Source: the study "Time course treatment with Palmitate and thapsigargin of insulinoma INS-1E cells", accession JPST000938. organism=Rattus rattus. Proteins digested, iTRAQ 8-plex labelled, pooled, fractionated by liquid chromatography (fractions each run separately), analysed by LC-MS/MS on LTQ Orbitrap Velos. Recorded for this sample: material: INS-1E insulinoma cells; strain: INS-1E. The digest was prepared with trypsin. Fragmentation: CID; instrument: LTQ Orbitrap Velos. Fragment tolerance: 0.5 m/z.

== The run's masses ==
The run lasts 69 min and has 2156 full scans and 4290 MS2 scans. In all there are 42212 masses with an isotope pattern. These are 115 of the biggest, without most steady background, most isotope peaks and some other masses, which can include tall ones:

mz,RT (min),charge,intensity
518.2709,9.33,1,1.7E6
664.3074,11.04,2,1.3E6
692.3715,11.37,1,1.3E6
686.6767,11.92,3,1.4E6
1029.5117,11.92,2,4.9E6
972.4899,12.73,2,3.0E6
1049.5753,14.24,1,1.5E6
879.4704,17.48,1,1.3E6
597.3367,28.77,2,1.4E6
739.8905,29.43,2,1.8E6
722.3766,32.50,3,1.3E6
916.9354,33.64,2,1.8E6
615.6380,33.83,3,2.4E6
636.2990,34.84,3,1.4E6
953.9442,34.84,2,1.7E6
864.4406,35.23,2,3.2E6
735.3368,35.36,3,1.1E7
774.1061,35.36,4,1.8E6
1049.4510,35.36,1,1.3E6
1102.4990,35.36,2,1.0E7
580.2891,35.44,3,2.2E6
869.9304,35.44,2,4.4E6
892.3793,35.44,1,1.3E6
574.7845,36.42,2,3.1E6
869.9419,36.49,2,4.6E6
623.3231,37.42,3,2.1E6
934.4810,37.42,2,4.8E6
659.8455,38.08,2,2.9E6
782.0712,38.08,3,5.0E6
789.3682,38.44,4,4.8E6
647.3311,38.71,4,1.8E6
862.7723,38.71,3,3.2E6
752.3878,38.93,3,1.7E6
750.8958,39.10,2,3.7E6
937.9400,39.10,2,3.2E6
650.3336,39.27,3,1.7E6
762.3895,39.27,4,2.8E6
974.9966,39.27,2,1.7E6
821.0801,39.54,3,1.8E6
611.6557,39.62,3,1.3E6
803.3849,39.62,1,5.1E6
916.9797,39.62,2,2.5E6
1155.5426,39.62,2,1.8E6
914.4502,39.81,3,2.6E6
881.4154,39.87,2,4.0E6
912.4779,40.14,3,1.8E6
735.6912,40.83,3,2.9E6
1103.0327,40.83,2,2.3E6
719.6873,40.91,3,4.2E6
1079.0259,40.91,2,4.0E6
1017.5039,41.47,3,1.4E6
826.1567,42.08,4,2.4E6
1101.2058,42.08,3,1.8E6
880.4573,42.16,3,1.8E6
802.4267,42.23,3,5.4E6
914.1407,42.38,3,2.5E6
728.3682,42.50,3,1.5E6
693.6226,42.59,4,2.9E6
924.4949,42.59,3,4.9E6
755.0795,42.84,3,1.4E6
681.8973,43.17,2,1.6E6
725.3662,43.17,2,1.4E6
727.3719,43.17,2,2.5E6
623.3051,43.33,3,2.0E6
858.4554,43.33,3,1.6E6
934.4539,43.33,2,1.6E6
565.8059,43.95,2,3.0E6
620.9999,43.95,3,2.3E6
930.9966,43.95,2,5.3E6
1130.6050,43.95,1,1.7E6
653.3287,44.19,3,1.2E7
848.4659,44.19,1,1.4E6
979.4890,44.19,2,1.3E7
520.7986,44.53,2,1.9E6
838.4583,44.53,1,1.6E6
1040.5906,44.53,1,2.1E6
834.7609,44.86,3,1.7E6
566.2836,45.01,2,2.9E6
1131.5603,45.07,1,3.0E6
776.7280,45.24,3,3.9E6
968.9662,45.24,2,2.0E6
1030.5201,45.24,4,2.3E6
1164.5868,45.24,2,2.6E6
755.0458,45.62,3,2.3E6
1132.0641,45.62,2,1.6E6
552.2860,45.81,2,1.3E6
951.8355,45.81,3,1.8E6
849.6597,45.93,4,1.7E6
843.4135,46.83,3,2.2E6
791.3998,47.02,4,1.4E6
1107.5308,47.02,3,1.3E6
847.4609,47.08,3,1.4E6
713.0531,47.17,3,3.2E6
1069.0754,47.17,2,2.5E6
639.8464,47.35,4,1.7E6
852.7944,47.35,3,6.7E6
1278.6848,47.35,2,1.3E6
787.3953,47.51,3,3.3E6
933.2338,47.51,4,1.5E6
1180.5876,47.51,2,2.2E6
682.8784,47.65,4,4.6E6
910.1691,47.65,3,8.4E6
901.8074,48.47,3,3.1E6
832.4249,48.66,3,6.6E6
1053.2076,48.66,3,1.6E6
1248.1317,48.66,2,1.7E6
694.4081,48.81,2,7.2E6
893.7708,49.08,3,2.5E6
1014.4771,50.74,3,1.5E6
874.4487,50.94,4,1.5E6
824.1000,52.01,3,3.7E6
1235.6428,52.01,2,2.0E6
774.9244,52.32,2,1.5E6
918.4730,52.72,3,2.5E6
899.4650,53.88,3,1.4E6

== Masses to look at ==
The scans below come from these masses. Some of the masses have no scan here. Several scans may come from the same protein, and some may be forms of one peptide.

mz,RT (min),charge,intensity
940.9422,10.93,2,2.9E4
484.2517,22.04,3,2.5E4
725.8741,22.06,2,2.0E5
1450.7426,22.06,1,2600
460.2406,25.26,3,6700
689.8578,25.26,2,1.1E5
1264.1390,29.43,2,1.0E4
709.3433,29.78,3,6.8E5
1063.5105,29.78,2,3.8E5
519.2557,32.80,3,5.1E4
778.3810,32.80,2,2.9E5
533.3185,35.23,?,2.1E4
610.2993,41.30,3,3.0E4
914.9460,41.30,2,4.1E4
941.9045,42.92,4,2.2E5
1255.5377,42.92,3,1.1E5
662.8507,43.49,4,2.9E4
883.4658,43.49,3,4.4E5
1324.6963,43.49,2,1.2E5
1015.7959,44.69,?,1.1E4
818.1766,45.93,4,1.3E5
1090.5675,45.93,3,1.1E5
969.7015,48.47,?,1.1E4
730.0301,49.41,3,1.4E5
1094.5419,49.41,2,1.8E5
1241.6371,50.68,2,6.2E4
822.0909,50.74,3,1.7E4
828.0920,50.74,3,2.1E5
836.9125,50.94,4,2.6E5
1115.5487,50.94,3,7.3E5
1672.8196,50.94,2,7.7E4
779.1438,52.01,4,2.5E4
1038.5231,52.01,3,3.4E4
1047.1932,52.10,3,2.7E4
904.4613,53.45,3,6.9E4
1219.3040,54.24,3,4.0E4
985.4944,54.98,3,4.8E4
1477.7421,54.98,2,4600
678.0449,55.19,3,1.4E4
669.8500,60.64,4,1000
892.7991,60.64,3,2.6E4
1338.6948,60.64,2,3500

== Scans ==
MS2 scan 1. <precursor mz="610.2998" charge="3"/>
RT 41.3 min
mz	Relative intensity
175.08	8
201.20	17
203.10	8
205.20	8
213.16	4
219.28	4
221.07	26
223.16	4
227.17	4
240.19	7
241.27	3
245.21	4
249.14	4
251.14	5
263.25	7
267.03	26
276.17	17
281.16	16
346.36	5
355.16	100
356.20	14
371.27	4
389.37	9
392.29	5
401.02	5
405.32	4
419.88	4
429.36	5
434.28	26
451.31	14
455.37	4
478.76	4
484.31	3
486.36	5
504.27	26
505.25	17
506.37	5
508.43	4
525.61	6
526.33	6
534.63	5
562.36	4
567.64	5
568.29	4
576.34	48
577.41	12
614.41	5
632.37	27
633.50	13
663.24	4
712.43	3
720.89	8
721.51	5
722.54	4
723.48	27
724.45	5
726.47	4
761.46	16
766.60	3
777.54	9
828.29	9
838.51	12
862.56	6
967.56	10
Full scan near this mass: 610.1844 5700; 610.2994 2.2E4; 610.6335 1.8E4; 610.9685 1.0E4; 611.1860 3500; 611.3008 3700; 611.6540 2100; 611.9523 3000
Proposed peptide: (+304.21)-EAAFDETEQDLTR - 0.99
Identified fragments: 175.08 [y1] | 276.17 [y2] | 371.27 [y3-H2O] | 389.37 [y3] | 434.28 [b1] | 484.31 [b6++] | 486.36 [y4-H2O] | 504.27 [y4] | 576.34 [b3] | 577.41 [b3 isotope] | 614.41 [y5-H2O] | 632.37 [y5] | 633.50 [y5 isotope] | 720.89 [b10++] | 723.48 [b4] | 724.45 [b4 isotope] | 761.46 [y6] | 777.54 [b11++] | 828.29 [b12++] | 838.51 [b5] | 862.56 [y7] | 967.56 [b6]

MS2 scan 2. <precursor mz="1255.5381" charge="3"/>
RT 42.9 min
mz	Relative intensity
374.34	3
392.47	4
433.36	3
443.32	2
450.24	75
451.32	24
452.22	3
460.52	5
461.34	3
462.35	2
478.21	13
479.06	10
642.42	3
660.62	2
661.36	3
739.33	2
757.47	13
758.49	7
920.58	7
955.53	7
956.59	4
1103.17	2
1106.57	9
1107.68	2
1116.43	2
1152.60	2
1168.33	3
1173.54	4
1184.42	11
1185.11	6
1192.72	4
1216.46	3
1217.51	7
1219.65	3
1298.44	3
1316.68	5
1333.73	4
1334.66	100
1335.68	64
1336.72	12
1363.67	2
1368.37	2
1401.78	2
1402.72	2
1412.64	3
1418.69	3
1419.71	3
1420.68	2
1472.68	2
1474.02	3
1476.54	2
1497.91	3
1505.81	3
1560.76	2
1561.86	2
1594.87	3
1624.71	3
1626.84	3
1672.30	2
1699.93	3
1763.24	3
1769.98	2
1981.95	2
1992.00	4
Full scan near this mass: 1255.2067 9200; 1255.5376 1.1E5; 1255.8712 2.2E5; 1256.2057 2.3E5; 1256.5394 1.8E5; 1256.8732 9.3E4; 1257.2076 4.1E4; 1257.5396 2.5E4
Proposed peptide: (+304.21)-SSYDYGELDPEM(+15.99)EM(+15.99)AYEGQYDAYRDQFR - 0.90
Identified fragments: 392.47 [b1] | 433.36 [y3-NH3] | 450.24 [y3] | 478.21 [y7++] | 642.42 [b3] | 757.47 [b4] | 758.49 [b4 isotope] | 920.58 [b5] | 955.53 [y7] | 956.59 [y7 isotope] | 1106.57 [b7] | 1107.68 [b7 isotope] | 1219.65 [b8] | 1316.68 [b9-H2O] | 1334.66 [b9] | 1335.68 [b9 isotope] | 1418.69 [y11] | 1419.71 [y11 isotope] | 1560.76 [b11] | 1561.86 [b11 isotope]

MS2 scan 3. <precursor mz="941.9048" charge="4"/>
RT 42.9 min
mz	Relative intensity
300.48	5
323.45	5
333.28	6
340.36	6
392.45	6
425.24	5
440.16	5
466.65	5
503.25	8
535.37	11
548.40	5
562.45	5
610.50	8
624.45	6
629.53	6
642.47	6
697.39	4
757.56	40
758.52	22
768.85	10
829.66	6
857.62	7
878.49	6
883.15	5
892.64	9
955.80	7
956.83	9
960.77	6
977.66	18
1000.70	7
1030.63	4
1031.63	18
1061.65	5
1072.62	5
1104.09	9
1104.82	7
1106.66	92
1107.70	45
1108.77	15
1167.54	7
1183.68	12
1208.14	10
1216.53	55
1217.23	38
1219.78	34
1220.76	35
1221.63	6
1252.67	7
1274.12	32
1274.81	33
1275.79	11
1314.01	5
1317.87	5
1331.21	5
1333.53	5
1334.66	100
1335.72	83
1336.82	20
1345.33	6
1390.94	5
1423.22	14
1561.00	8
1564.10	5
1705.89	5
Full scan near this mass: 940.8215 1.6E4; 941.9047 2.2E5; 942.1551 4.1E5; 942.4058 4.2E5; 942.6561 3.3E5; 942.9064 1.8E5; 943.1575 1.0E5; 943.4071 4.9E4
The same neutral mass as scan 2, in a different charge state and at about the same time. The peaks in common include that scan's b1, b3, b4, b7, b8, b9 and b11.
Proposed peptide: (+304.21)-SSYDYGELDPEM(+15.99)EM(+15.99)AYEGQYDAYRDQFR - 0.90
Identified fragments: 392.45 [b1] | 548.40 [y4-NH3] | 624.45 [b3-H2O] | 642.47 [b3] | 757.56 [b4] | 758.52 [b4 isotope] | 892.64 [a5] | 956.83 [y15-NH3++] | 977.66 [b6] | 1106.66 [b7] | 1107.70 [b7 isotope] | 1167.54 [y18++] | 1219.78 [b8] | 1334.66 [b9] | 1335.72 [b9 isotope] | 1423.22 [y23++] | 1561.00 [b11]

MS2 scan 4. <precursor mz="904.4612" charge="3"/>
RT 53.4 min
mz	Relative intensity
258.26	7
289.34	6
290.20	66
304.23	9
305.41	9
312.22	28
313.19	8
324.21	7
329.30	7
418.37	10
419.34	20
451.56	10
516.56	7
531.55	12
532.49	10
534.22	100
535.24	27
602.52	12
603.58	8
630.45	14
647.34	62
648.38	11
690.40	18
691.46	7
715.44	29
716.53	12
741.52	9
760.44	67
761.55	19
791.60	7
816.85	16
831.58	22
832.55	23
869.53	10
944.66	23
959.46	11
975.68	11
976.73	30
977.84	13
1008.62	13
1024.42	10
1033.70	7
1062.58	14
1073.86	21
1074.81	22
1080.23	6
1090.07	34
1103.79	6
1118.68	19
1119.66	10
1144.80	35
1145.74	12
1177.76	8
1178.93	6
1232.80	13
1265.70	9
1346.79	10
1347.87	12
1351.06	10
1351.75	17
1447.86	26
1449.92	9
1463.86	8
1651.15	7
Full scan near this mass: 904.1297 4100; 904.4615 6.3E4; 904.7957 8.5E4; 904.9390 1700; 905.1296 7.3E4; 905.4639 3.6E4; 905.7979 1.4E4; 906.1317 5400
Proposed peptide: (+304.21)-LLAITQEASDTSW(+31.99)QALIDEDR - 0.80; anything else - 0.20
Identified fragments: 290.20 [y2] | 324.21 [y5++] | 418.37 [b1] | 419.34 [y3] | 531.55 [b2] | 534.22 [y4] | 535.24 [y4 isotope] | 602.52 [b3] | 647.34 [y5] | 648.38 [y5 isotope] | 715.44 [b11-H2O++ or b4] | 760.44 [y6] | 761.55 [y6 isotope] | 831.58 [y7] | 944.66 [b6] | 959.46 [y8] | 976.73 [b15++] | 1090.07 [b17++] | 1144.80 [b8] | 1145.74 [b8 isotope] | 1177.76 [y9] | 1178.93 [y9 isotope] | 1346.79 [b10] | 1447.86 [b11]

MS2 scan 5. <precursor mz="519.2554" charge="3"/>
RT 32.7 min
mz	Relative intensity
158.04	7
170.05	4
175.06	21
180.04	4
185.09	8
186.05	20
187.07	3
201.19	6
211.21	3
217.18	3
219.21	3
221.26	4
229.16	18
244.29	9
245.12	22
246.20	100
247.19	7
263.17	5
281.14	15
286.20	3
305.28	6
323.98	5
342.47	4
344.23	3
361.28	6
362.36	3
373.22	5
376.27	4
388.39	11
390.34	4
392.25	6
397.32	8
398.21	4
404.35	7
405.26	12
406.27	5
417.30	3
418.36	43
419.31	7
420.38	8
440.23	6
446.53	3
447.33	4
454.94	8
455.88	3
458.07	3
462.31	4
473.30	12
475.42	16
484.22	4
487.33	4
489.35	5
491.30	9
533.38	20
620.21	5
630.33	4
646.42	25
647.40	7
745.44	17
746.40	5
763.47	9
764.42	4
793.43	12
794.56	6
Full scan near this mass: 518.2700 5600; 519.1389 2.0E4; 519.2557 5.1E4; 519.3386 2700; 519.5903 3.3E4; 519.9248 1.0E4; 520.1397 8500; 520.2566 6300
Proposed peptide: (+304.21)-LDLM(+15.99)DEGTDAR - 0.99
Identified fragments: 175.06 [y1] | 229.16 [y2-NH3] | 246.20 [y2] | 344.23 [y3-NH3] | 361.28 [y3] | 390.34 [a1] | 397.32 [b4++] | 418.36 [b1] | 419.31 [b1 isotope] | 462.31 [y4] | 533.38 [b2] | 646.42 [b3] | 647.40 [b3 isotope] | 763.47 [y7] | 764.42 [y7 isotope] | 793.43 [b4] | 794.56 [b4 isotope]

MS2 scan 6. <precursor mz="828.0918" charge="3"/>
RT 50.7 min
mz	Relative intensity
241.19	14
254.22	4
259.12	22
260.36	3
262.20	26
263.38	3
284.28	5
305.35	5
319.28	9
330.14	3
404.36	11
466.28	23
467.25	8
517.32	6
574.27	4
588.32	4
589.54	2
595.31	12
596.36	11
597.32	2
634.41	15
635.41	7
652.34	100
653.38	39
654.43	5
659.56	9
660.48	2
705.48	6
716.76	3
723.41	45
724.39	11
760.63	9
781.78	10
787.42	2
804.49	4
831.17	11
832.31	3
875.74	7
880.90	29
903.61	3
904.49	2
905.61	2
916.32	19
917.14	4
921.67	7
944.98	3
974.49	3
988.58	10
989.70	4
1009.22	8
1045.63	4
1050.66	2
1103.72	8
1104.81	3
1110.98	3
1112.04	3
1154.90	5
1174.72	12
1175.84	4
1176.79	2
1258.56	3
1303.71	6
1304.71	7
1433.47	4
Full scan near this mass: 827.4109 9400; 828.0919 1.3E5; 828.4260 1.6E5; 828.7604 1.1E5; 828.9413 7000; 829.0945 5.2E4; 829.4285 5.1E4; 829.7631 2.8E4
Proposed peptide: (+304.21)-VLAATDLDAEEEVVAGEFGSR - 0.99
Identified fragments: 262.20 [y2] | 319.28 [y3] | 404.36 [b1] | 466.28 [y4] | 467.25 [y4 isotope] | 595.31 [y5] | 634.41 [y6-H2O] | 652.34 [y6] | 653.38 [y6 isotope] | 659.56 [b4] | 660.48 [b4 isotope] | 705.48 [y7-H2O] | 723.41 [y7] | 724.39 [y7 isotope] | 760.63 [b5] | 781.78 [b12++] | 831.17 [b13++] | 880.90 [b14++] | 916.32 [b15++] | 921.67 [y9] | 974.49 [y19-H2O++] | 988.58 [b7] | 989.70 [b7 isotope] | 1009.22 [b17++] | 1050.66 [y10] | 1103.72 [b8] | 1104.81 [b8 isotope] | 1174.72 [b9] | 1175.84 [b9 isotope] | 1303.71 [b10]

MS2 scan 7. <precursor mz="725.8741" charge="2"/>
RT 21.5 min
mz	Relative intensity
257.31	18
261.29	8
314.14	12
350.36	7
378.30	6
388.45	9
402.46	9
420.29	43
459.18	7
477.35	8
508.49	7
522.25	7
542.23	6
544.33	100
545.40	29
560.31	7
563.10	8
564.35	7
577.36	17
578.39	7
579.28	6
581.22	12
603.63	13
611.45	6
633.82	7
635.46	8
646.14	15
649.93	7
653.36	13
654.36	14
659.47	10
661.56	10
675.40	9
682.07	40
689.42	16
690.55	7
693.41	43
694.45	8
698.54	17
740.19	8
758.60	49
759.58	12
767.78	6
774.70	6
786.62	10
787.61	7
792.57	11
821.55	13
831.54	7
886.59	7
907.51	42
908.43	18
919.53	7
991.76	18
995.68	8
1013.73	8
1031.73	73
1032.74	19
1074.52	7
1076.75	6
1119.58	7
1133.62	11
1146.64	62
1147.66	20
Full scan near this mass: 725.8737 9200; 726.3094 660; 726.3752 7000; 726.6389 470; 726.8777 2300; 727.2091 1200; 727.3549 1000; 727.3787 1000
Proposed peptide: (+304.21)-N(+0.98)GTDVDAANLR - 0.99
Identified fragments: 402.46 [y3] | 420.29 [b1] | 459.18 [b2-H2O] | 477.35 [b2] | 544.33 [y5] | 545.40 [y5 isotope] | 560.31 [b3-H2O] | 578.39 [b3] | 659.47 [y6] | 675.40 [b4-H2O] | 693.41 [b4] | 694.45 [b4 isotope] | 758.60 [y7] | 759.58 [y7 isotope] | 792.57 [b5] | 907.51 [b6] | 908.43 [b6 isotope] | 1031.73 [y10] | 1032.74 [y10 isotope]

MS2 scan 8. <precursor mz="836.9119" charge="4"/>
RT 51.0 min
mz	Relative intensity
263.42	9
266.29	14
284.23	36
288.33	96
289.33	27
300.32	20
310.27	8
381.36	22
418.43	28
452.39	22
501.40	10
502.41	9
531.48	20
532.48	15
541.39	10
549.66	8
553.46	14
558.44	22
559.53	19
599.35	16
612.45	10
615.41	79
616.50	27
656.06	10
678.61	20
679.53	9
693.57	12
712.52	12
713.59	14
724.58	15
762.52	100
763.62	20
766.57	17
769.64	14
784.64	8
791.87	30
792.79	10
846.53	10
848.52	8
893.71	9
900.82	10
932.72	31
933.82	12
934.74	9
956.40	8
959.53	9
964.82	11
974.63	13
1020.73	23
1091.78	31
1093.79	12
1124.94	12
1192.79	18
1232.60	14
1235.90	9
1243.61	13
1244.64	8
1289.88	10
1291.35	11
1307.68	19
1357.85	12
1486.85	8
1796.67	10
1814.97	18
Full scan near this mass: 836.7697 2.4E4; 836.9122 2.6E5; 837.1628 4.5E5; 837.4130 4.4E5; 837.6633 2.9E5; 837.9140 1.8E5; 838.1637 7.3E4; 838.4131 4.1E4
Proposed peptide: (+304.21)-IIM(+15.99)IGDGATDM(+15.99)EAC(+57.02)PPADAFIGFGGNVIR - 0.99
Identified fragments: 266.29 [b2++] | 288.33 [y2] | 418.43 [b1] | 501.40 [y4] | 531.48 [b2] | 541.39 [y5-NH3] | 558.44 [y5] | 615.41 [y6] | 616.50 [y6 isotope] | 678.61 [b3] | 679.53 [b3 isotope] | 762.52 [y7] | 763.62 [y7 isotope] | 848.52 [b5] | 932.72 [y9] | 933.82 [y9 isotope] | 956.40 [b15++] | 1020.73 [b7] | 1091.78 [b8] | 1192.79 [b9] | 1289.88 [b10-H2O] | 1307.68 [b10] | 1814.97 [b14]

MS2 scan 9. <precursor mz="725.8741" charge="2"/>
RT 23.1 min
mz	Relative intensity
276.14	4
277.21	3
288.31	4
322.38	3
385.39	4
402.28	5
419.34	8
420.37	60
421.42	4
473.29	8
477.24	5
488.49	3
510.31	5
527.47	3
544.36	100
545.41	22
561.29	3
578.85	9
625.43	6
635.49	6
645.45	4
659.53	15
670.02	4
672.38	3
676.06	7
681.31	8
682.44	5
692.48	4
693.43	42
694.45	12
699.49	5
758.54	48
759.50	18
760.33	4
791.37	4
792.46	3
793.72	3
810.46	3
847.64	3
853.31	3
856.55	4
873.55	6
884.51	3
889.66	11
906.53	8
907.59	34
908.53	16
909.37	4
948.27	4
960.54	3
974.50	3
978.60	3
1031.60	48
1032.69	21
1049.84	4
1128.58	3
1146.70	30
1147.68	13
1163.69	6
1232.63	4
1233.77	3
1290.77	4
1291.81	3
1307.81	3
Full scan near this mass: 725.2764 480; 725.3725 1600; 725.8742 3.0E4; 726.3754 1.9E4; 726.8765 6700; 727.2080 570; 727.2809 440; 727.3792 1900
The same precursor as scan 7, but 2 min later. The peaks in common include scan 7's b2, b4, b6, y3, y5, y6, y7 and y10.
Proposed peptide: (+304.21)-N(+0.98)GTDVDAANLR - 0.98
Identified fragments: 288.31 [y2] | 385.39 [y3-NH3] | 402.28 [y3] | 420.37 [b1] | 421.42 [b1 isotope] | 473.29 [y4] | 477.24 [b2] | 527.47 [y5-NH3] | 544.36 [y5] | 545.41 [y5 isotope] | 561.29 [b3-NH3] | 659.53 [y6] | 693.43 [b4] | 694.45 [b4 isotope] | 758.54 [y7] | 759.50 [y7 isotope] | 856.55 [y8-NH3] | 873.55 [y8] | 889.66 [b6-H2O] | 907.59 [b6] | 908.53 [b6 isotope] | 960.54 [b7-H2O] | 974.50 [y9] | 978.60 [b7] | 1031.60 [y10] | 1032.69 [y10 isotope] | 1146.70 [b9-NH3] | 1147.68 [b9-NH3 isotope] | 1163.69 [b9]

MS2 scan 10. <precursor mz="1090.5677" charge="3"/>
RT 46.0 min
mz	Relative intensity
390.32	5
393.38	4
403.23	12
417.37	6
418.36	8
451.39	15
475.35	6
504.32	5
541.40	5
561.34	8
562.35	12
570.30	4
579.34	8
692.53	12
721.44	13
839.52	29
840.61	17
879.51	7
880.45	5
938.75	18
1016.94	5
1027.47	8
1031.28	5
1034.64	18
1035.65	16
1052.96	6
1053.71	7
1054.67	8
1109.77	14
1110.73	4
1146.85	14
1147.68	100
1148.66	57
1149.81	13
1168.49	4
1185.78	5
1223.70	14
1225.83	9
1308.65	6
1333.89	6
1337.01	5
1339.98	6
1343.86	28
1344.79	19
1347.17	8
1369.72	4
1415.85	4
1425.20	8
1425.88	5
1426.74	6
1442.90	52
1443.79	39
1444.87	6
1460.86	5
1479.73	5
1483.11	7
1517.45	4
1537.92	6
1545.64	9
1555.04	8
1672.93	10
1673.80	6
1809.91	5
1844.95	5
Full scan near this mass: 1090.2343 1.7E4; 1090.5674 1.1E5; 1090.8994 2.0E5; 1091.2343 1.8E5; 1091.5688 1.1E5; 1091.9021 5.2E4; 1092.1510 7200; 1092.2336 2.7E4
Proposed peptide: (+304.21)-LTSDPTDIPVVC(+57.02)LESDNGNVM(+15.99)IQK(+304.21) - 0.99
Identified fragments: 390.32 [a1] | 418.36 [b1] | 451.39 [y1] | 561.34 [y2-H2O] | 562.35 [y2-NH3] | 579.34 [y2] | 692.53 [y3] | 721.44 [b4] | 839.52 [y4] | 840.61 [y4 isotope] | 938.75 [y5] | 1034.64 [b7] | 1109.77 [y7 or b18++] | 1147.68 [b8] | 1148.66 [b8 isotope] | 1223.70 [y8] | 1343.86 [b10] | 1344.79 [b10 isotope] | 1425.88 [y10] | 1426.74 [y23++] | 1442.90 [b11] | 1443.79 [b11 isotope] | 1555.04 [y11] | 1809.91 [y13-H2O] | 1844.95 [b14]

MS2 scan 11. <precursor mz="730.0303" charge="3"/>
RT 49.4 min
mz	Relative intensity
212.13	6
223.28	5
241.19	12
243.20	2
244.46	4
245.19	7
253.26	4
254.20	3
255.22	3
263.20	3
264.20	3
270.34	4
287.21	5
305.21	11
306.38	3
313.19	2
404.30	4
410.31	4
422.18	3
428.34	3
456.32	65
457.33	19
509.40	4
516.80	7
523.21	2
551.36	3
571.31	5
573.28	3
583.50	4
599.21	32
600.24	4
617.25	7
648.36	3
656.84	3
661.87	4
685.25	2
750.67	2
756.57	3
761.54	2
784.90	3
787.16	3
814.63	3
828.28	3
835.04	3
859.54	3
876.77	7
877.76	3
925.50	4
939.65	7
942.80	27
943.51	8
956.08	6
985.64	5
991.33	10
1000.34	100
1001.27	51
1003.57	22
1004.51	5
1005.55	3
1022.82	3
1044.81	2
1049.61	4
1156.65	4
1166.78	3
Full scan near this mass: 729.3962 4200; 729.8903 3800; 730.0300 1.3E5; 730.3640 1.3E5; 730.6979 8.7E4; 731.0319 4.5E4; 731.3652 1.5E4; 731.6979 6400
Proposed peptide: (+42.01)-M(+15.99)DPNTIIEALRGTM(+15.99)DPALR - 0.90
Identified fragments: 305.21 [b2] | 456.32 [y4] | 457.33 [y4 isotope] | 516.80 [y9++] | 571.31 [y5] | 573.28 [y10++] | 599.21 [b5-H2O] | 617.25 [b5] | 656.84 [b11++] | 942.80 [y17++] | 991.33 [y18-H2O++] | 1000.34 [y18++] | 1156.65 [b10]

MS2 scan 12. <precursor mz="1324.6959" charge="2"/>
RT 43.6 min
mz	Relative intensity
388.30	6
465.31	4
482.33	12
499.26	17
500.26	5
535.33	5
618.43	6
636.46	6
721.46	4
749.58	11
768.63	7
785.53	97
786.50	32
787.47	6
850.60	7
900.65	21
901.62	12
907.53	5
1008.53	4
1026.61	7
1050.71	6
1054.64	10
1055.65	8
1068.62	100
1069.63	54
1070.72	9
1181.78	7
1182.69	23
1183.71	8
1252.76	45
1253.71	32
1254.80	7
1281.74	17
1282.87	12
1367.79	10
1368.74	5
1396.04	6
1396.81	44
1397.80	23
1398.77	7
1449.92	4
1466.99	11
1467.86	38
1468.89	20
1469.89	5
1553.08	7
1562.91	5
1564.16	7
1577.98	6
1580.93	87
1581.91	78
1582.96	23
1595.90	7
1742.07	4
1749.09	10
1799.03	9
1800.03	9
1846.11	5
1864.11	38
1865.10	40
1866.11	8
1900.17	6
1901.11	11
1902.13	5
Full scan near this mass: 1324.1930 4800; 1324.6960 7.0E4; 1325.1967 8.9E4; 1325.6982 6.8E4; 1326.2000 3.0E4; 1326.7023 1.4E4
Proposed peptide: (+304.21)-TETITGFQVDAIPAN(+0.98)GQTPVQR - 0.98
Identified fragments: 482.33 [y4-NH3] | 499.26 [y4] | 500.26 [y4 isotope] | 535.33 [b2] | 618.43 [b3-H2O] | 636.46 [b3] | 721.46 [a4] | 749.58 [b4] | 768.63 [y7-NH3] | 785.53 [y7] | 786.50 [y7 isotope] | 850.60 [b5] | 900.65 [y8] | 901.62 [y8 isotope] | 907.53 [b6] | 1026.61 [a7] | 1050.71 [y10-H2O] | 1054.64 [b7] | 1055.65 [b7 isotope] | 1068.62 [y10] | 1069.63 [y10 isotope] | 1181.78 [y11] | 1182.69 [b8] | 1183.71 [b8 isotope] | 1252.76 [y12] | 1253.71 [y12 isotope] | 1281.74 [b9] | 1282.87 [b9 isotope] | 1367.79 [y13] | 1396.81 [b10] | 1397.80 [b10 isotope] | 1466.99 [y14] | 1467.86 [b11] | 1468.89 [b11 isotope] | 1562.91 [b12-H2O] | 1577.98 [y15-NH3] | 1580.93 [b12] | 1581.91 [b12 isotope] | 1742.07 [y16] | 1749.09 [b14] | 1799.03 [y17] | 1800.03 [y17 isotope] | 1846.11 [b15-H2O] | 1864.11 [b15] | 1865.10 [b15 isotope] | 1900.17 [y18]

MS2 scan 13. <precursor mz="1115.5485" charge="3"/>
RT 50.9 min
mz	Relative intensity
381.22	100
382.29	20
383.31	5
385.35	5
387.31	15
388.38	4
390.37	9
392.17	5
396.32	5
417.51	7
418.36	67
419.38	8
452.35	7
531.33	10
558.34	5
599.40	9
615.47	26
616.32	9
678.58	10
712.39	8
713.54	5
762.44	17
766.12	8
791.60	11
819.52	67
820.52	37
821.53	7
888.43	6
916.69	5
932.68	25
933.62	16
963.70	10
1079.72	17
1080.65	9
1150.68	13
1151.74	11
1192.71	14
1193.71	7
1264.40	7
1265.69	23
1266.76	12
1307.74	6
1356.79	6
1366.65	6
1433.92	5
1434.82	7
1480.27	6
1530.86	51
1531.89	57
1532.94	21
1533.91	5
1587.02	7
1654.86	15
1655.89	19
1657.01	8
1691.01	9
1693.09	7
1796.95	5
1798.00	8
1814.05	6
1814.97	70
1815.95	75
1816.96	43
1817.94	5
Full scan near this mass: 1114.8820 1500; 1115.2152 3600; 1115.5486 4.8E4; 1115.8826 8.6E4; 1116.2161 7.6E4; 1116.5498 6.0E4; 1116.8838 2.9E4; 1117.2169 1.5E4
The same neutral mass as scan 8, at another charge and at about the same time. Shared peaks include that scan's b3, b9, b10, b14, y5, y6, y7 and y9.
Proposed peptide: (+304.21)-IIM(+15.99)IGDGATDM(+15.99)EAC(+57.02)PPADAFIGFGGNVIR - 0.99
Identified fragments: 387.31 [y3] | 388.38 [y3 isotope] | 390.37 [a1] | 396.32 [b4++] | 418.36 [b1] | 419.38 [b1 isotope] | 558.34 [y5] | 615.47 [y6] | 616.32 [y6 isotope] | 678.58 [b3] | 762.44 [y7] | 766.12 [y15++] | 791.60 [b4] | 819.52 [y8] | 820.52 [y8 isotope] | 932.68 [y9] | 933.62 [y9 isotope] | 963.70 [b6] | 1079.72 [y10] | 1080.65 [y10 isotope] | 1150.68 [y11] | 1151.74 [y11 isotope] | 1192.71 [b9] | 1193.71 [b9 isotope] | 1265.69 [y12] | 1266.76 [y12 isotope] | 1307.74 [b10] | 1356.79 [b23-H2O++] | 1433.92 [y14] | 1530.86 [y15] | 1531.89 [y15 isotope] | 1654.86 [b13] | 1655.89 [b13 isotope] | 1691.01 [y16] | 1796.95 [b14-H2O] | 1814.97 [b14] | 1815.95 [b14 isotope]

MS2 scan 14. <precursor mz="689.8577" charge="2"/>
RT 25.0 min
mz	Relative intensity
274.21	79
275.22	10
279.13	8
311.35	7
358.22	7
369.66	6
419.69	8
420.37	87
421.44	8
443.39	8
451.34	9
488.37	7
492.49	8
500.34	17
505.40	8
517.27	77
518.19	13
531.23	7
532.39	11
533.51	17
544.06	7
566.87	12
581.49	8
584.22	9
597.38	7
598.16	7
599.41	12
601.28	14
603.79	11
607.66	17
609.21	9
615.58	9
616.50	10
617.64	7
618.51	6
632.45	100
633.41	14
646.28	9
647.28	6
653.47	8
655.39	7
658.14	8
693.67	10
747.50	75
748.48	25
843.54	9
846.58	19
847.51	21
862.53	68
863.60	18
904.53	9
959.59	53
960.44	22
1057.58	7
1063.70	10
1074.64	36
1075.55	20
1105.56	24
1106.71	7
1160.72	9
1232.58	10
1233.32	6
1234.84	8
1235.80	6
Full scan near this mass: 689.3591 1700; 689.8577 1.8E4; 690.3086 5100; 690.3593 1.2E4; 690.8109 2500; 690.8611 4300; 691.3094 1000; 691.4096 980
Proposed peptide: (+304.21)-DIVDDNEVR - 0.98
Identified fragments: 274.21 [y2] | 420.37 [b1] | 421.44 [b1 isotope] | 500.34 [y4-NH3] | 505.40 [a2] | 517.27 [y4] | 518.19 [y4 isotope] | 533.51 [b2] | 632.45 [y5 or b3] | 747.50 [y6 or b4] | 846.58 [y7] | 862.53 [b5] | 863.60 [b5 isotope] | 959.59 [y8] | 960.44 [y8 isotope] | 1105.56 [b7] | 1106.71 [b7 isotope]

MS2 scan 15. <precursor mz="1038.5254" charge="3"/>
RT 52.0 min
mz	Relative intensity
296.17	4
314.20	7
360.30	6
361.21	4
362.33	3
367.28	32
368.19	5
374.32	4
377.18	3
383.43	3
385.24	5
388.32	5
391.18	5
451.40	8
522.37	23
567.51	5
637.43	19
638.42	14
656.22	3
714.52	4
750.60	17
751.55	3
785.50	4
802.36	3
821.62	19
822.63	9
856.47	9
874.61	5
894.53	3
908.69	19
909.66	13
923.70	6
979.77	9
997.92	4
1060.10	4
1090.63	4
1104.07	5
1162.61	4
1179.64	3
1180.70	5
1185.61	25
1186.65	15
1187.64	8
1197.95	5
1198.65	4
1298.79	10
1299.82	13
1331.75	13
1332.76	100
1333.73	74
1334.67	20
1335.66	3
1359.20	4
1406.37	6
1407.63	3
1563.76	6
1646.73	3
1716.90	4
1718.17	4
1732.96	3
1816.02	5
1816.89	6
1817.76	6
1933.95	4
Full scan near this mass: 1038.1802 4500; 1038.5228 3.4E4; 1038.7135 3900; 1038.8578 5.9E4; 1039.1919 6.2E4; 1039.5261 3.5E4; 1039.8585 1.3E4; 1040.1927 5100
Proposed peptide: (+304.21)-EFFQDDVFPDTAVTW(+31.99)ASALDAK(+304.21) - 0.90
Identified fragments: 451.40 [y1] | 522.37 [y2] | 637.43 [y3] | 750.60 [y4] | 751.55 [y4 isotope] | 785.50 [y12++] | 821.62 [y5] | 822.63 [y5 isotope] | 856.47 [b4] | 908.69 [y6 or b13++] | 979.77 [y7] | 1179.64 [y8-H2O] | 1180.70 [y8-NH3] | 1185.61 [b7] | 1186.65 [b7 isotope] | 1298.79 [y9] | 1331.75 [y21-H2O++] | 1332.76 [b8] | 1333.73 [b8 isotope] | 1716.90 [b12] | 1816.02 [b13] | 1816.89 [b13 isotope]

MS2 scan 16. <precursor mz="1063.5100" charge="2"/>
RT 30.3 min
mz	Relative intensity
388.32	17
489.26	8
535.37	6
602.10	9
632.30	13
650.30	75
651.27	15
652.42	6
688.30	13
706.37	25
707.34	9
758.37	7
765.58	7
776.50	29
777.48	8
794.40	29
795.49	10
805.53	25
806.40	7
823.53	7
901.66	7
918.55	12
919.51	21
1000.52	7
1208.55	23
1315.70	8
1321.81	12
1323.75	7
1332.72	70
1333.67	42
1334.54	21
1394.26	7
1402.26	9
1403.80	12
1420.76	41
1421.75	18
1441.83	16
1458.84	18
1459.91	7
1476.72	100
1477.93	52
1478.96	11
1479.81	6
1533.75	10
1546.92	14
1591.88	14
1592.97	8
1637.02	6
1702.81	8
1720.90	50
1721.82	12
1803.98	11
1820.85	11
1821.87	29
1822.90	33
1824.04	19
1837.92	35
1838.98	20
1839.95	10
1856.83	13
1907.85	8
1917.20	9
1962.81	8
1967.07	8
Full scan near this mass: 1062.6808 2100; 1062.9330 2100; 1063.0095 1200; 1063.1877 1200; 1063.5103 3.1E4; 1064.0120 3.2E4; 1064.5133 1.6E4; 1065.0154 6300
Proposed peptide: (+304.21)-TEDGSPSTELVSGASDNR - 0.99
Identified fragments: 535.37 [b2] | 632.30 [b3-H2O] | 650.30 [b3] | 651.27 [b3 isotope] | 688.30 [y7-H2O] | 706.37 [y7] | 776.50 [b5-H2O] | 777.48 [b5-H2O isotope] | 794.40 [b5] | 795.49 [b5 isotope] | 805.53 [y8] | 806.40 [y8 isotope] | 918.55 [y9] | 1208.55 [b9] | 1315.70 [y13-NH3] | 1321.81 [b10] | 1332.72 [y13] | 1333.67 [y13 isotope] | 1420.76 [b11] | 1421.75 [b11 isotope] | 1476.72 [y15] | 1591.88 [y16] | 1592.97 [y16 isotope] | 1702.81 [y17-H2O] | 1720.90 [y17] | 1721.82 [y17 isotope] | 1837.92 [b16] | 1838.98 [b16 isotope]

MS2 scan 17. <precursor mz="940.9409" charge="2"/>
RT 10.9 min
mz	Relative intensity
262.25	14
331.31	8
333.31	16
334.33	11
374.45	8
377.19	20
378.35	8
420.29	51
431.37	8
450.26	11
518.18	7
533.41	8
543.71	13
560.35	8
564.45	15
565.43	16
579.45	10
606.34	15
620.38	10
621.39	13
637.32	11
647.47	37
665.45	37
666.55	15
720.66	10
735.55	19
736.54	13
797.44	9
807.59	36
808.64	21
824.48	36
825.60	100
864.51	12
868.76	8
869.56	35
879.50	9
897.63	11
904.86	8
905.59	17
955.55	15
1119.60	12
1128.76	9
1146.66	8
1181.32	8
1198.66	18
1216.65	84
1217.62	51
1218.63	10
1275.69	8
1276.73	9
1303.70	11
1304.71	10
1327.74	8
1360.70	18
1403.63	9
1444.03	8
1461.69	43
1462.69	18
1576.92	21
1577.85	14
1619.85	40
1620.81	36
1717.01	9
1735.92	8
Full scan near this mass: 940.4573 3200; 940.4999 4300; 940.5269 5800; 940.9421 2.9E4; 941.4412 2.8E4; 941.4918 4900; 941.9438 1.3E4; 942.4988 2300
Proposed peptide: (+304.21)-DTGSPPASEEATGDSR - 0.99
Identified fragments: 262.25 [y2] | 377.19 [y3] | 420.29 [b1] | 518.18 [y5-NH3] | 560.35 [b3-H2O] | 606.34 [y6] | 647.47 [b4-H2O] | 665.45 [b4] | 666.55 [b4 isotope] | 735.55 [y7] | 864.51 [y8] | 1119.60 [y11] | 1146.66 [b9] | 1198.66 [y12-H2O] | 1216.65 [y12] | 1217.62 [y12 isotope] | 1275.69 [b10] | 1303.70 [y13] | 1304.71 [y13 isotope] | 1360.70 [y14] | 1461.69 [y15] | 1462.69 [y15 isotope] | 1619.85 [b14] | 1620.81 [b14 isotope]

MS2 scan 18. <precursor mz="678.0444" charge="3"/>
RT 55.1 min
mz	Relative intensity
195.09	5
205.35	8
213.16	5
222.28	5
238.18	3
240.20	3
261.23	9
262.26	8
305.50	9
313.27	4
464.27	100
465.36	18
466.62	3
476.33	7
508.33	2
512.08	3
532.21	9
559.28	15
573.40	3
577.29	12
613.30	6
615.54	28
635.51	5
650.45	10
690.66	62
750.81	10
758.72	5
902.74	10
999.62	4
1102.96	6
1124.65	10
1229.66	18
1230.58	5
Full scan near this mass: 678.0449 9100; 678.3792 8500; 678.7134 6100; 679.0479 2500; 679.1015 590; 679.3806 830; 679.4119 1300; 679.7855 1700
Proposed peptide: (+304.21)-GPDDLQSLVLLLDSSR - 0.99
Identified fragments: 464.27 [y4] | 465.36 [y4 isotope] | 508.33 [y9++] | 559.28 [y5-H2O] | 577.29 [y5] | 615.54 [b9++] | 690.66 [y6] | 902.74 [y8] | 999.62 [b7-H2O] | 1102.96 [y10] | 1229.66 [b9] | 1230.58 [b9 isotope]

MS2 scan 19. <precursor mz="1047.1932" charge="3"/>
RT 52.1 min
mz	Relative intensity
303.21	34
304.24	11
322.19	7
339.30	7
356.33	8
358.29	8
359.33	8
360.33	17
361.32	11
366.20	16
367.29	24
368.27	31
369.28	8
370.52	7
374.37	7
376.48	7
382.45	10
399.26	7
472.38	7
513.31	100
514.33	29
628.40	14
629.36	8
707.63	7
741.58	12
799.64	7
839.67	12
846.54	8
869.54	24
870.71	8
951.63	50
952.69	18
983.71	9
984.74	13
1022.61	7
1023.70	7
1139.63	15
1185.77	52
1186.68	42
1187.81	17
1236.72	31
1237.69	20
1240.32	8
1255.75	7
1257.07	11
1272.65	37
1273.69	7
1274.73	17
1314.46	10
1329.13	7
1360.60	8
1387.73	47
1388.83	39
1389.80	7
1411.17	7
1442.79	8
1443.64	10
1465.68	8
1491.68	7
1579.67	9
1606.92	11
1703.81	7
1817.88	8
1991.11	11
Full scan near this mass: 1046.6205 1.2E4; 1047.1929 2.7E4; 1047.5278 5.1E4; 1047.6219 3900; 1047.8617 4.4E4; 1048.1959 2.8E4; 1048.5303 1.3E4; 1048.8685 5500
Proposed peptide: (+304.21)-DAFSLLAYSDPW(+31.99)NSPVGNQLDPIQR - 0.85; anything else - 0.15
Identified fragments: 303.21 [y2] | 399.26 [y3-NH3] | 513.31 [y4] | 514.33 [y4 isotope] | 628.40 [y5] | 741.58 [y6] | 869.54 [y7] | 870.71 [y7 isotope] | 951.63 [b6] | 983.71 [y8] | 1023.70 [y9-NH3] | 1139.63 [y10] | 1185.77 [b8] | 1186.68 [b8 isotope] | 1236.72 [y11] | 1237.69 [y11 isotope] | 1255.75 [b9-NH3] | 1257.07 [b20++] | 1272.65 [b9] | 1273.69 [b9 isotope] | 1314.46 [b21++] | 1360.60 [y24++] | 1387.73 [b10] | 1388.83 [b10 isotope]

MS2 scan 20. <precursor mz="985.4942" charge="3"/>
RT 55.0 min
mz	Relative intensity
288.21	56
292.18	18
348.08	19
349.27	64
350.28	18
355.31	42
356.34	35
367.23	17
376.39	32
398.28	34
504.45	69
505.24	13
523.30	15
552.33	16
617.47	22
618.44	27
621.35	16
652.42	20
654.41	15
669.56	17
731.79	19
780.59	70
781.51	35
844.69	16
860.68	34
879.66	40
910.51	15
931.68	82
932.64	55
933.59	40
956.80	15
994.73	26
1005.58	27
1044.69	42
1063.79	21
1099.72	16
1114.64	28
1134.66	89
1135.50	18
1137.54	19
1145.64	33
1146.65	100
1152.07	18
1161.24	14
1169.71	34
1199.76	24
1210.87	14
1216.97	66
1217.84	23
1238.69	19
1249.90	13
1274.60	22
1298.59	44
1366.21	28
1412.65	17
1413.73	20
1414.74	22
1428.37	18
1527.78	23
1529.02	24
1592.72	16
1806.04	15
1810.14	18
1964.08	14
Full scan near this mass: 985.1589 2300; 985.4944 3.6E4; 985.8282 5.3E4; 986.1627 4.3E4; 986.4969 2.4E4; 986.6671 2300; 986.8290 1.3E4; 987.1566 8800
Proposed peptide: (+304.21)-AFEQPQEYDDPNATISNILSELR - 0.99
Identified fragments: 288.21 [y2] | 376.39 [b1] | 504.45 [y4] | 523.30 [b2] | 617.47 [y5] | 652.42 [b3] | 780.59 [b4] | 781.51 [b4 isotope] | 844.69 [y7] | 931.68 [y8] | 932.64 [y8 isotope] | 1005.58 [b6] | 1044.69 [y9] | 1134.66 [b7] | 1135.50 [b7 isotope] | 1145.64 [y10] | 1152.07 [y20++] | 1169.71 [b18++] | 1199.76 [y11-NH3] | 1216.97 [y21++ or y11] | 1412.65 [b9] | 1527.78 [b10] | 1810.14 [b13]

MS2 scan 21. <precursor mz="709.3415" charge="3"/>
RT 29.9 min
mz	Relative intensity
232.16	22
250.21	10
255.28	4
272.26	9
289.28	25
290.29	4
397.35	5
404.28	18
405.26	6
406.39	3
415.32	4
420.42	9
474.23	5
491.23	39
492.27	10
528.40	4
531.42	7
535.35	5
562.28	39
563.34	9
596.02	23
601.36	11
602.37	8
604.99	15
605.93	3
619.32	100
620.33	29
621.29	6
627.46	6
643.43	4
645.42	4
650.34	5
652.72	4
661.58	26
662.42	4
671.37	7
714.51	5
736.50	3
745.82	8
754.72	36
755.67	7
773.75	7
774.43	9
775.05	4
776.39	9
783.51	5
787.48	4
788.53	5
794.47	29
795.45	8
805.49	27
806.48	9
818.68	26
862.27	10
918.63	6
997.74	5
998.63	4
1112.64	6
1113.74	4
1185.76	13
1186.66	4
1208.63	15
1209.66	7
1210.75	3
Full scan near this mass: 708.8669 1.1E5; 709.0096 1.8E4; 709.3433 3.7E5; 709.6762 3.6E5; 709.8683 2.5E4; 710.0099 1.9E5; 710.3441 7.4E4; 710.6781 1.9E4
The same neutral mass as scan 16, at another charge and at about the same time. Shared peaks include scan 16's b2, b3, b5, b9, y8 and y9.
Proposed peptide: (+304.21)-TEDGSPSTELVSGASDNR - 0.98
Identified fragments: 272.26 [y2-NH3] | 289.28 [y2] | 404.28 [y3] | 405.26 [y3 isotope] | 474.23 [y4-NH3] | 491.23 [y4] | 492.27 [y4 isotope] | 535.35 [b2] | 562.28 [y5] | 563.34 [y5 isotope] | 596.02 [b9-H2O++] | 601.36 [y6-H2O] | 604.99 [b9++] | 619.32 [y6] | 620.33 [y6 isotope] | 650.34 [b3] | 661.58 [b10++] | 754.72 [b12++] | 776.39 [b5-H2O] | 794.47 [b5] | 795.45 [b5 isotope] | 805.49 [y8] | 806.48 [y8 isotope] | 818.68 [b14++] | 862.27 [b15++] | 918.63 [y9] | 1208.63 [b9] | 1209.66 [b9 isotope]

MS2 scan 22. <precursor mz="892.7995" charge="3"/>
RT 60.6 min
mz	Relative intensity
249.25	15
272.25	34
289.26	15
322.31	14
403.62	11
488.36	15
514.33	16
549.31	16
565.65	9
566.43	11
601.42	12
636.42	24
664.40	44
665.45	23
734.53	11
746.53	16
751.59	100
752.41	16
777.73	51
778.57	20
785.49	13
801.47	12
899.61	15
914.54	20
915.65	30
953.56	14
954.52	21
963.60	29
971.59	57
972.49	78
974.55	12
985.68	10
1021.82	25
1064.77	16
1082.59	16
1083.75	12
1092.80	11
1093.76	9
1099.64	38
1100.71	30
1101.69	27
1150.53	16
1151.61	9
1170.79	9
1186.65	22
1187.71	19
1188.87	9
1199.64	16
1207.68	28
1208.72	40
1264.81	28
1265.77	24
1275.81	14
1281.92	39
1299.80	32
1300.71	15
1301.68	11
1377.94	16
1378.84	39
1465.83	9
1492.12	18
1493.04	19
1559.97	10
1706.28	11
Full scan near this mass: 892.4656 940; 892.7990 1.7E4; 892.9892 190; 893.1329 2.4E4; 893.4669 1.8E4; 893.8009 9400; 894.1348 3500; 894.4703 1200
Proposed peptide: (+304.21)-FLVLDEADGLLSQGYSDFINR - 0.99
Identified fragments: 272.25 [y2-NH3] | 289.26 [y2] | 549.31 [y4] | 565.65 [b2] | 636.42 [a3] | 664.40 [y5] | 665.45 [y5 isotope] | 734.53 [y6-NH3] | 751.59 [y6] | 752.41 [y6 isotope] | 777.73 [b4] | 778.57 [b4 isotope] | 914.54 [y7] | 953.56 [y8-H2O] | 954.52 [y8-NH3 or b15-H2O++] | 963.60 [b15++] | 971.59 [y8] | 1021.82 [b6] | 1064.77 [b17++ or a7] | 1082.59 [y9-NH3] | 1083.75 [y9-NH3 isotope] | 1092.80 [b7] | 1093.76 [b7 isotope] | 1099.64 [y9] | 1100.71 [y9 isotope] | 1186.65 [y10] | 1187.71 [y10 isotope] | 1207.68 [b8] | 1264.81 [b9] | 1265.77 [b9 isotope] | 1299.80 [y11] | 1300.71 [y11 isotope] | 1377.94 [b10] | 1559.97 [b12-H2O]

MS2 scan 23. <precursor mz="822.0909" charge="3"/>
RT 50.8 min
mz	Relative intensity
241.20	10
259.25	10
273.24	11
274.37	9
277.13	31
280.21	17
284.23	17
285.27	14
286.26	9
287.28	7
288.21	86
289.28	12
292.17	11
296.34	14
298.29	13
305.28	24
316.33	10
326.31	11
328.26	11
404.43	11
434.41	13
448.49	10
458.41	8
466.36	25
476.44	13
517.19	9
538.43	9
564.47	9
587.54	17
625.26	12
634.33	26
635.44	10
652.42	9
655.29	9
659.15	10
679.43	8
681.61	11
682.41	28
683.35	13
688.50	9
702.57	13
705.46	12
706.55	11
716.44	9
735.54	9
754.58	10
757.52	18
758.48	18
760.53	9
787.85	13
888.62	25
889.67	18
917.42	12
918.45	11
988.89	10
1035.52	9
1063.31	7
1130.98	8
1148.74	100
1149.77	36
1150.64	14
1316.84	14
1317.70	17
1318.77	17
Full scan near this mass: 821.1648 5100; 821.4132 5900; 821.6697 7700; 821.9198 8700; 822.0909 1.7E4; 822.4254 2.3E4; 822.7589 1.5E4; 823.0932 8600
Proposed peptide: no reliable match

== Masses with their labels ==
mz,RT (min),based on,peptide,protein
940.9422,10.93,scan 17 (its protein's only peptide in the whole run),(+304.21)-DTGSPPASEEATGDSR,Itfg2 (rests on one peptide)
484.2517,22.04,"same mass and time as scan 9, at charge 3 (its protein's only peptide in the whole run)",(+304.21)-N(+0.98)GTDVDAANLR,Casp3 (rests on one peptide)
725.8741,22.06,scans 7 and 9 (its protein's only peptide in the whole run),(+304.21)-N(+0.98)GTDVDAANLR,Casp3 (rests on one peptide)
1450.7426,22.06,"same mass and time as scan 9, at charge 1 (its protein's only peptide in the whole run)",(+304.21)-N(+0.98)GTDVDAANLR,Casp3 (rests on one peptide)
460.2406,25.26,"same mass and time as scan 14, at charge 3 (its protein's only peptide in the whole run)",(+304.21)-DIVDDNEVR,Arid2 (rests on one peptide)
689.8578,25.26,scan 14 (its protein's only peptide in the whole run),(+304.21)-DIVDDNEVR,Arid2 (rests on one peptide)
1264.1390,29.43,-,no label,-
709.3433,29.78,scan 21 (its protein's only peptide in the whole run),(+304.21)-TEDGSPSTELVSGASDNR,Elp2 (rests on one peptide)
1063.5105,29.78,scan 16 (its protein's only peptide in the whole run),(+304.21)-TEDGSPSTELVSGASDNR,Elp2 (rests on one peptide)
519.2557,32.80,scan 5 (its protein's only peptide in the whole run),(+304.21)-LDLM(+15.99)DEGTDAR,Dnm1 (or a close relative) (rests on one peptide)
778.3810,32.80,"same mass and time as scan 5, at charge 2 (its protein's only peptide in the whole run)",(+304.21)-LDLM(+15.99)DEGTDAR,Dnm1 (or a close relative) (rests on one peptide)
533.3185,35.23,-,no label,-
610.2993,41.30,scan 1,(+304.21)-EAAFDETEQDLTR,Rig1
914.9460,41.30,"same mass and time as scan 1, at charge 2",(+304.21)-EAAFDETEQDLTR,Rig1
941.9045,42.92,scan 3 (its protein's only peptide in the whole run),(+304.21)-SSYDYGELDPEM(+15.99)EM(+15.99)AYEGQYDAYRDQFR,Akap8l (rests on one peptide)
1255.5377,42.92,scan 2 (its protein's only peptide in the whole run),(+304.21)-SSYDYGELDPEM(+15.99)EM(+15.99)AYEGQYDAYRDQFR,Akap8l (rests on one peptide)
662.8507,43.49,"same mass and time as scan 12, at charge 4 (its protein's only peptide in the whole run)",(+304.21)-TETITGFQVDAIPAN(+0.98)GQTPVQR,Fn1 (rests on one peptide)
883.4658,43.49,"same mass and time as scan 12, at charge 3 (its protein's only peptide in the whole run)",(+304.21)-TETITGFQVDAIPAN(+0.98)GQTPVQR,Fn1 (rests on one peptide)
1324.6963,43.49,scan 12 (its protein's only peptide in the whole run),(+304.21)-TETITGFQVDAIPAN(+0.98)GQTPVQR,Fn1 (rests on one peptide)
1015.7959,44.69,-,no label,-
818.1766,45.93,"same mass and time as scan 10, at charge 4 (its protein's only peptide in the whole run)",(+304.21)-LTSDPTDIPVVC(+57.02)LESDNGNVM(+15.99)IQK(+304.21),Lamtor5 (rests on one peptide)
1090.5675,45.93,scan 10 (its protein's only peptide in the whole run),(+304.21)-LTSDPTDIPVVC(+57.02)LESDNGNVM(+15.99)IQK(+304.21),Lamtor5 (rests on one peptide)
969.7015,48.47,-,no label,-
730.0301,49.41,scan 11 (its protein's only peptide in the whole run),(+42.01)-M(+15.99)DPNTIIEALRGTM(+15.99)DPALR,Ipo7 (rests on one peptide)
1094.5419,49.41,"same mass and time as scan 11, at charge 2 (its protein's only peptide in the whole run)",(+42.01)-M(+15.99)DPNTIIEALRGTM(+15.99)DPALR,Ipo7 (rests on one peptide)
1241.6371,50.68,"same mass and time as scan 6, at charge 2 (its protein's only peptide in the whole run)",(+304.21)-VLAATDLDAEEEVVAGEFGSR,Ercc3 (rests on one peptide)
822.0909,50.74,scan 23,no label,-
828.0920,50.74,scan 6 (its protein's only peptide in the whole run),(+304.21)-VLAATDLDAEEEVVAGEFGSR,Ercc3 (rests on one peptide)
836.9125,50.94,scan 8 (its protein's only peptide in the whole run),(+304.21)-IIM(+15.99)IGDGATDM(+15.99)EAC(+57.02)PPADAFIGFGGNVIR,Psph (rests on one peptide)
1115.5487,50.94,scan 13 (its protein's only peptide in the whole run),(+304.21)-IIM(+15.99)IGDGATDM(+15.99)EAC(+57.02)PPADAFIGFGGNVIR,Psph (rests on one peptide)
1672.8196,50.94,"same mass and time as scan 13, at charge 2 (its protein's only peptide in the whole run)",(+304.21)-IIM(+15.99)IGDGATDM(+15.99)EAC(+57.02)PPADAFIGFGGNVIR,Psph (rests on one peptide)
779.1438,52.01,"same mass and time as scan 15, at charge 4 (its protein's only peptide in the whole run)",(+304.21)-EFFQDDVFPDTAVTW(+31.99)ASALDAK(+304.21),Coro7 (rests on one peptide)
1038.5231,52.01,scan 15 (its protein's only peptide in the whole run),(+304.21)-EFFQDDVFPDTAVTW(+31.99)ASALDAK(+304.21),Coro7 (rests on one peptide)
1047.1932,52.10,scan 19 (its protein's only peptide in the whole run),(+304.21)-DAFSLLAYSDPW(+31.99)NSPVGNQLDPIQR,Ranbp9 (rests on one peptide)
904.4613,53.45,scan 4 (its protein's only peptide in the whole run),(+304.21)-LLAITQEASDTSW(+31.99)QALIDEDR (uncertain),"Slmap, if the peptide is right (rests on one peptide)"
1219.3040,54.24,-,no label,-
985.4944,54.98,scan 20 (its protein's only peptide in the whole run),(+304.21)-AFEQPQEYDDPNATISNILSELR,Ift57 (rests on one peptide)
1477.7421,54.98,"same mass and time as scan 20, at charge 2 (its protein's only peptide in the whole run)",(+304.21)-AFEQPQEYDDPNATISNILSELR,Ift57 (rests on one peptide)
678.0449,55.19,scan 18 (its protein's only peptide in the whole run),(+304.21)-GPDDLQSLVLLLDSSR,Sarm1 (rests on one peptide)
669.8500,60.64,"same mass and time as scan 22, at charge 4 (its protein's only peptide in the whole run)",(+304.21)-FLVLDEADGLLSQGYSDFINR,Ddx1 (rests on one peptide)
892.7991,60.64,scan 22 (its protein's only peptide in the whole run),(+304.21)-FLVLDEADGLLSQGYSDFINR,Ddx1 (rests on one peptide)
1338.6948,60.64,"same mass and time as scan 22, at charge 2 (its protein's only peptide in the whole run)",(+304.21)-FLVLDEADGLLSQGYSDFINR,Ddx1 (rests on one peptide)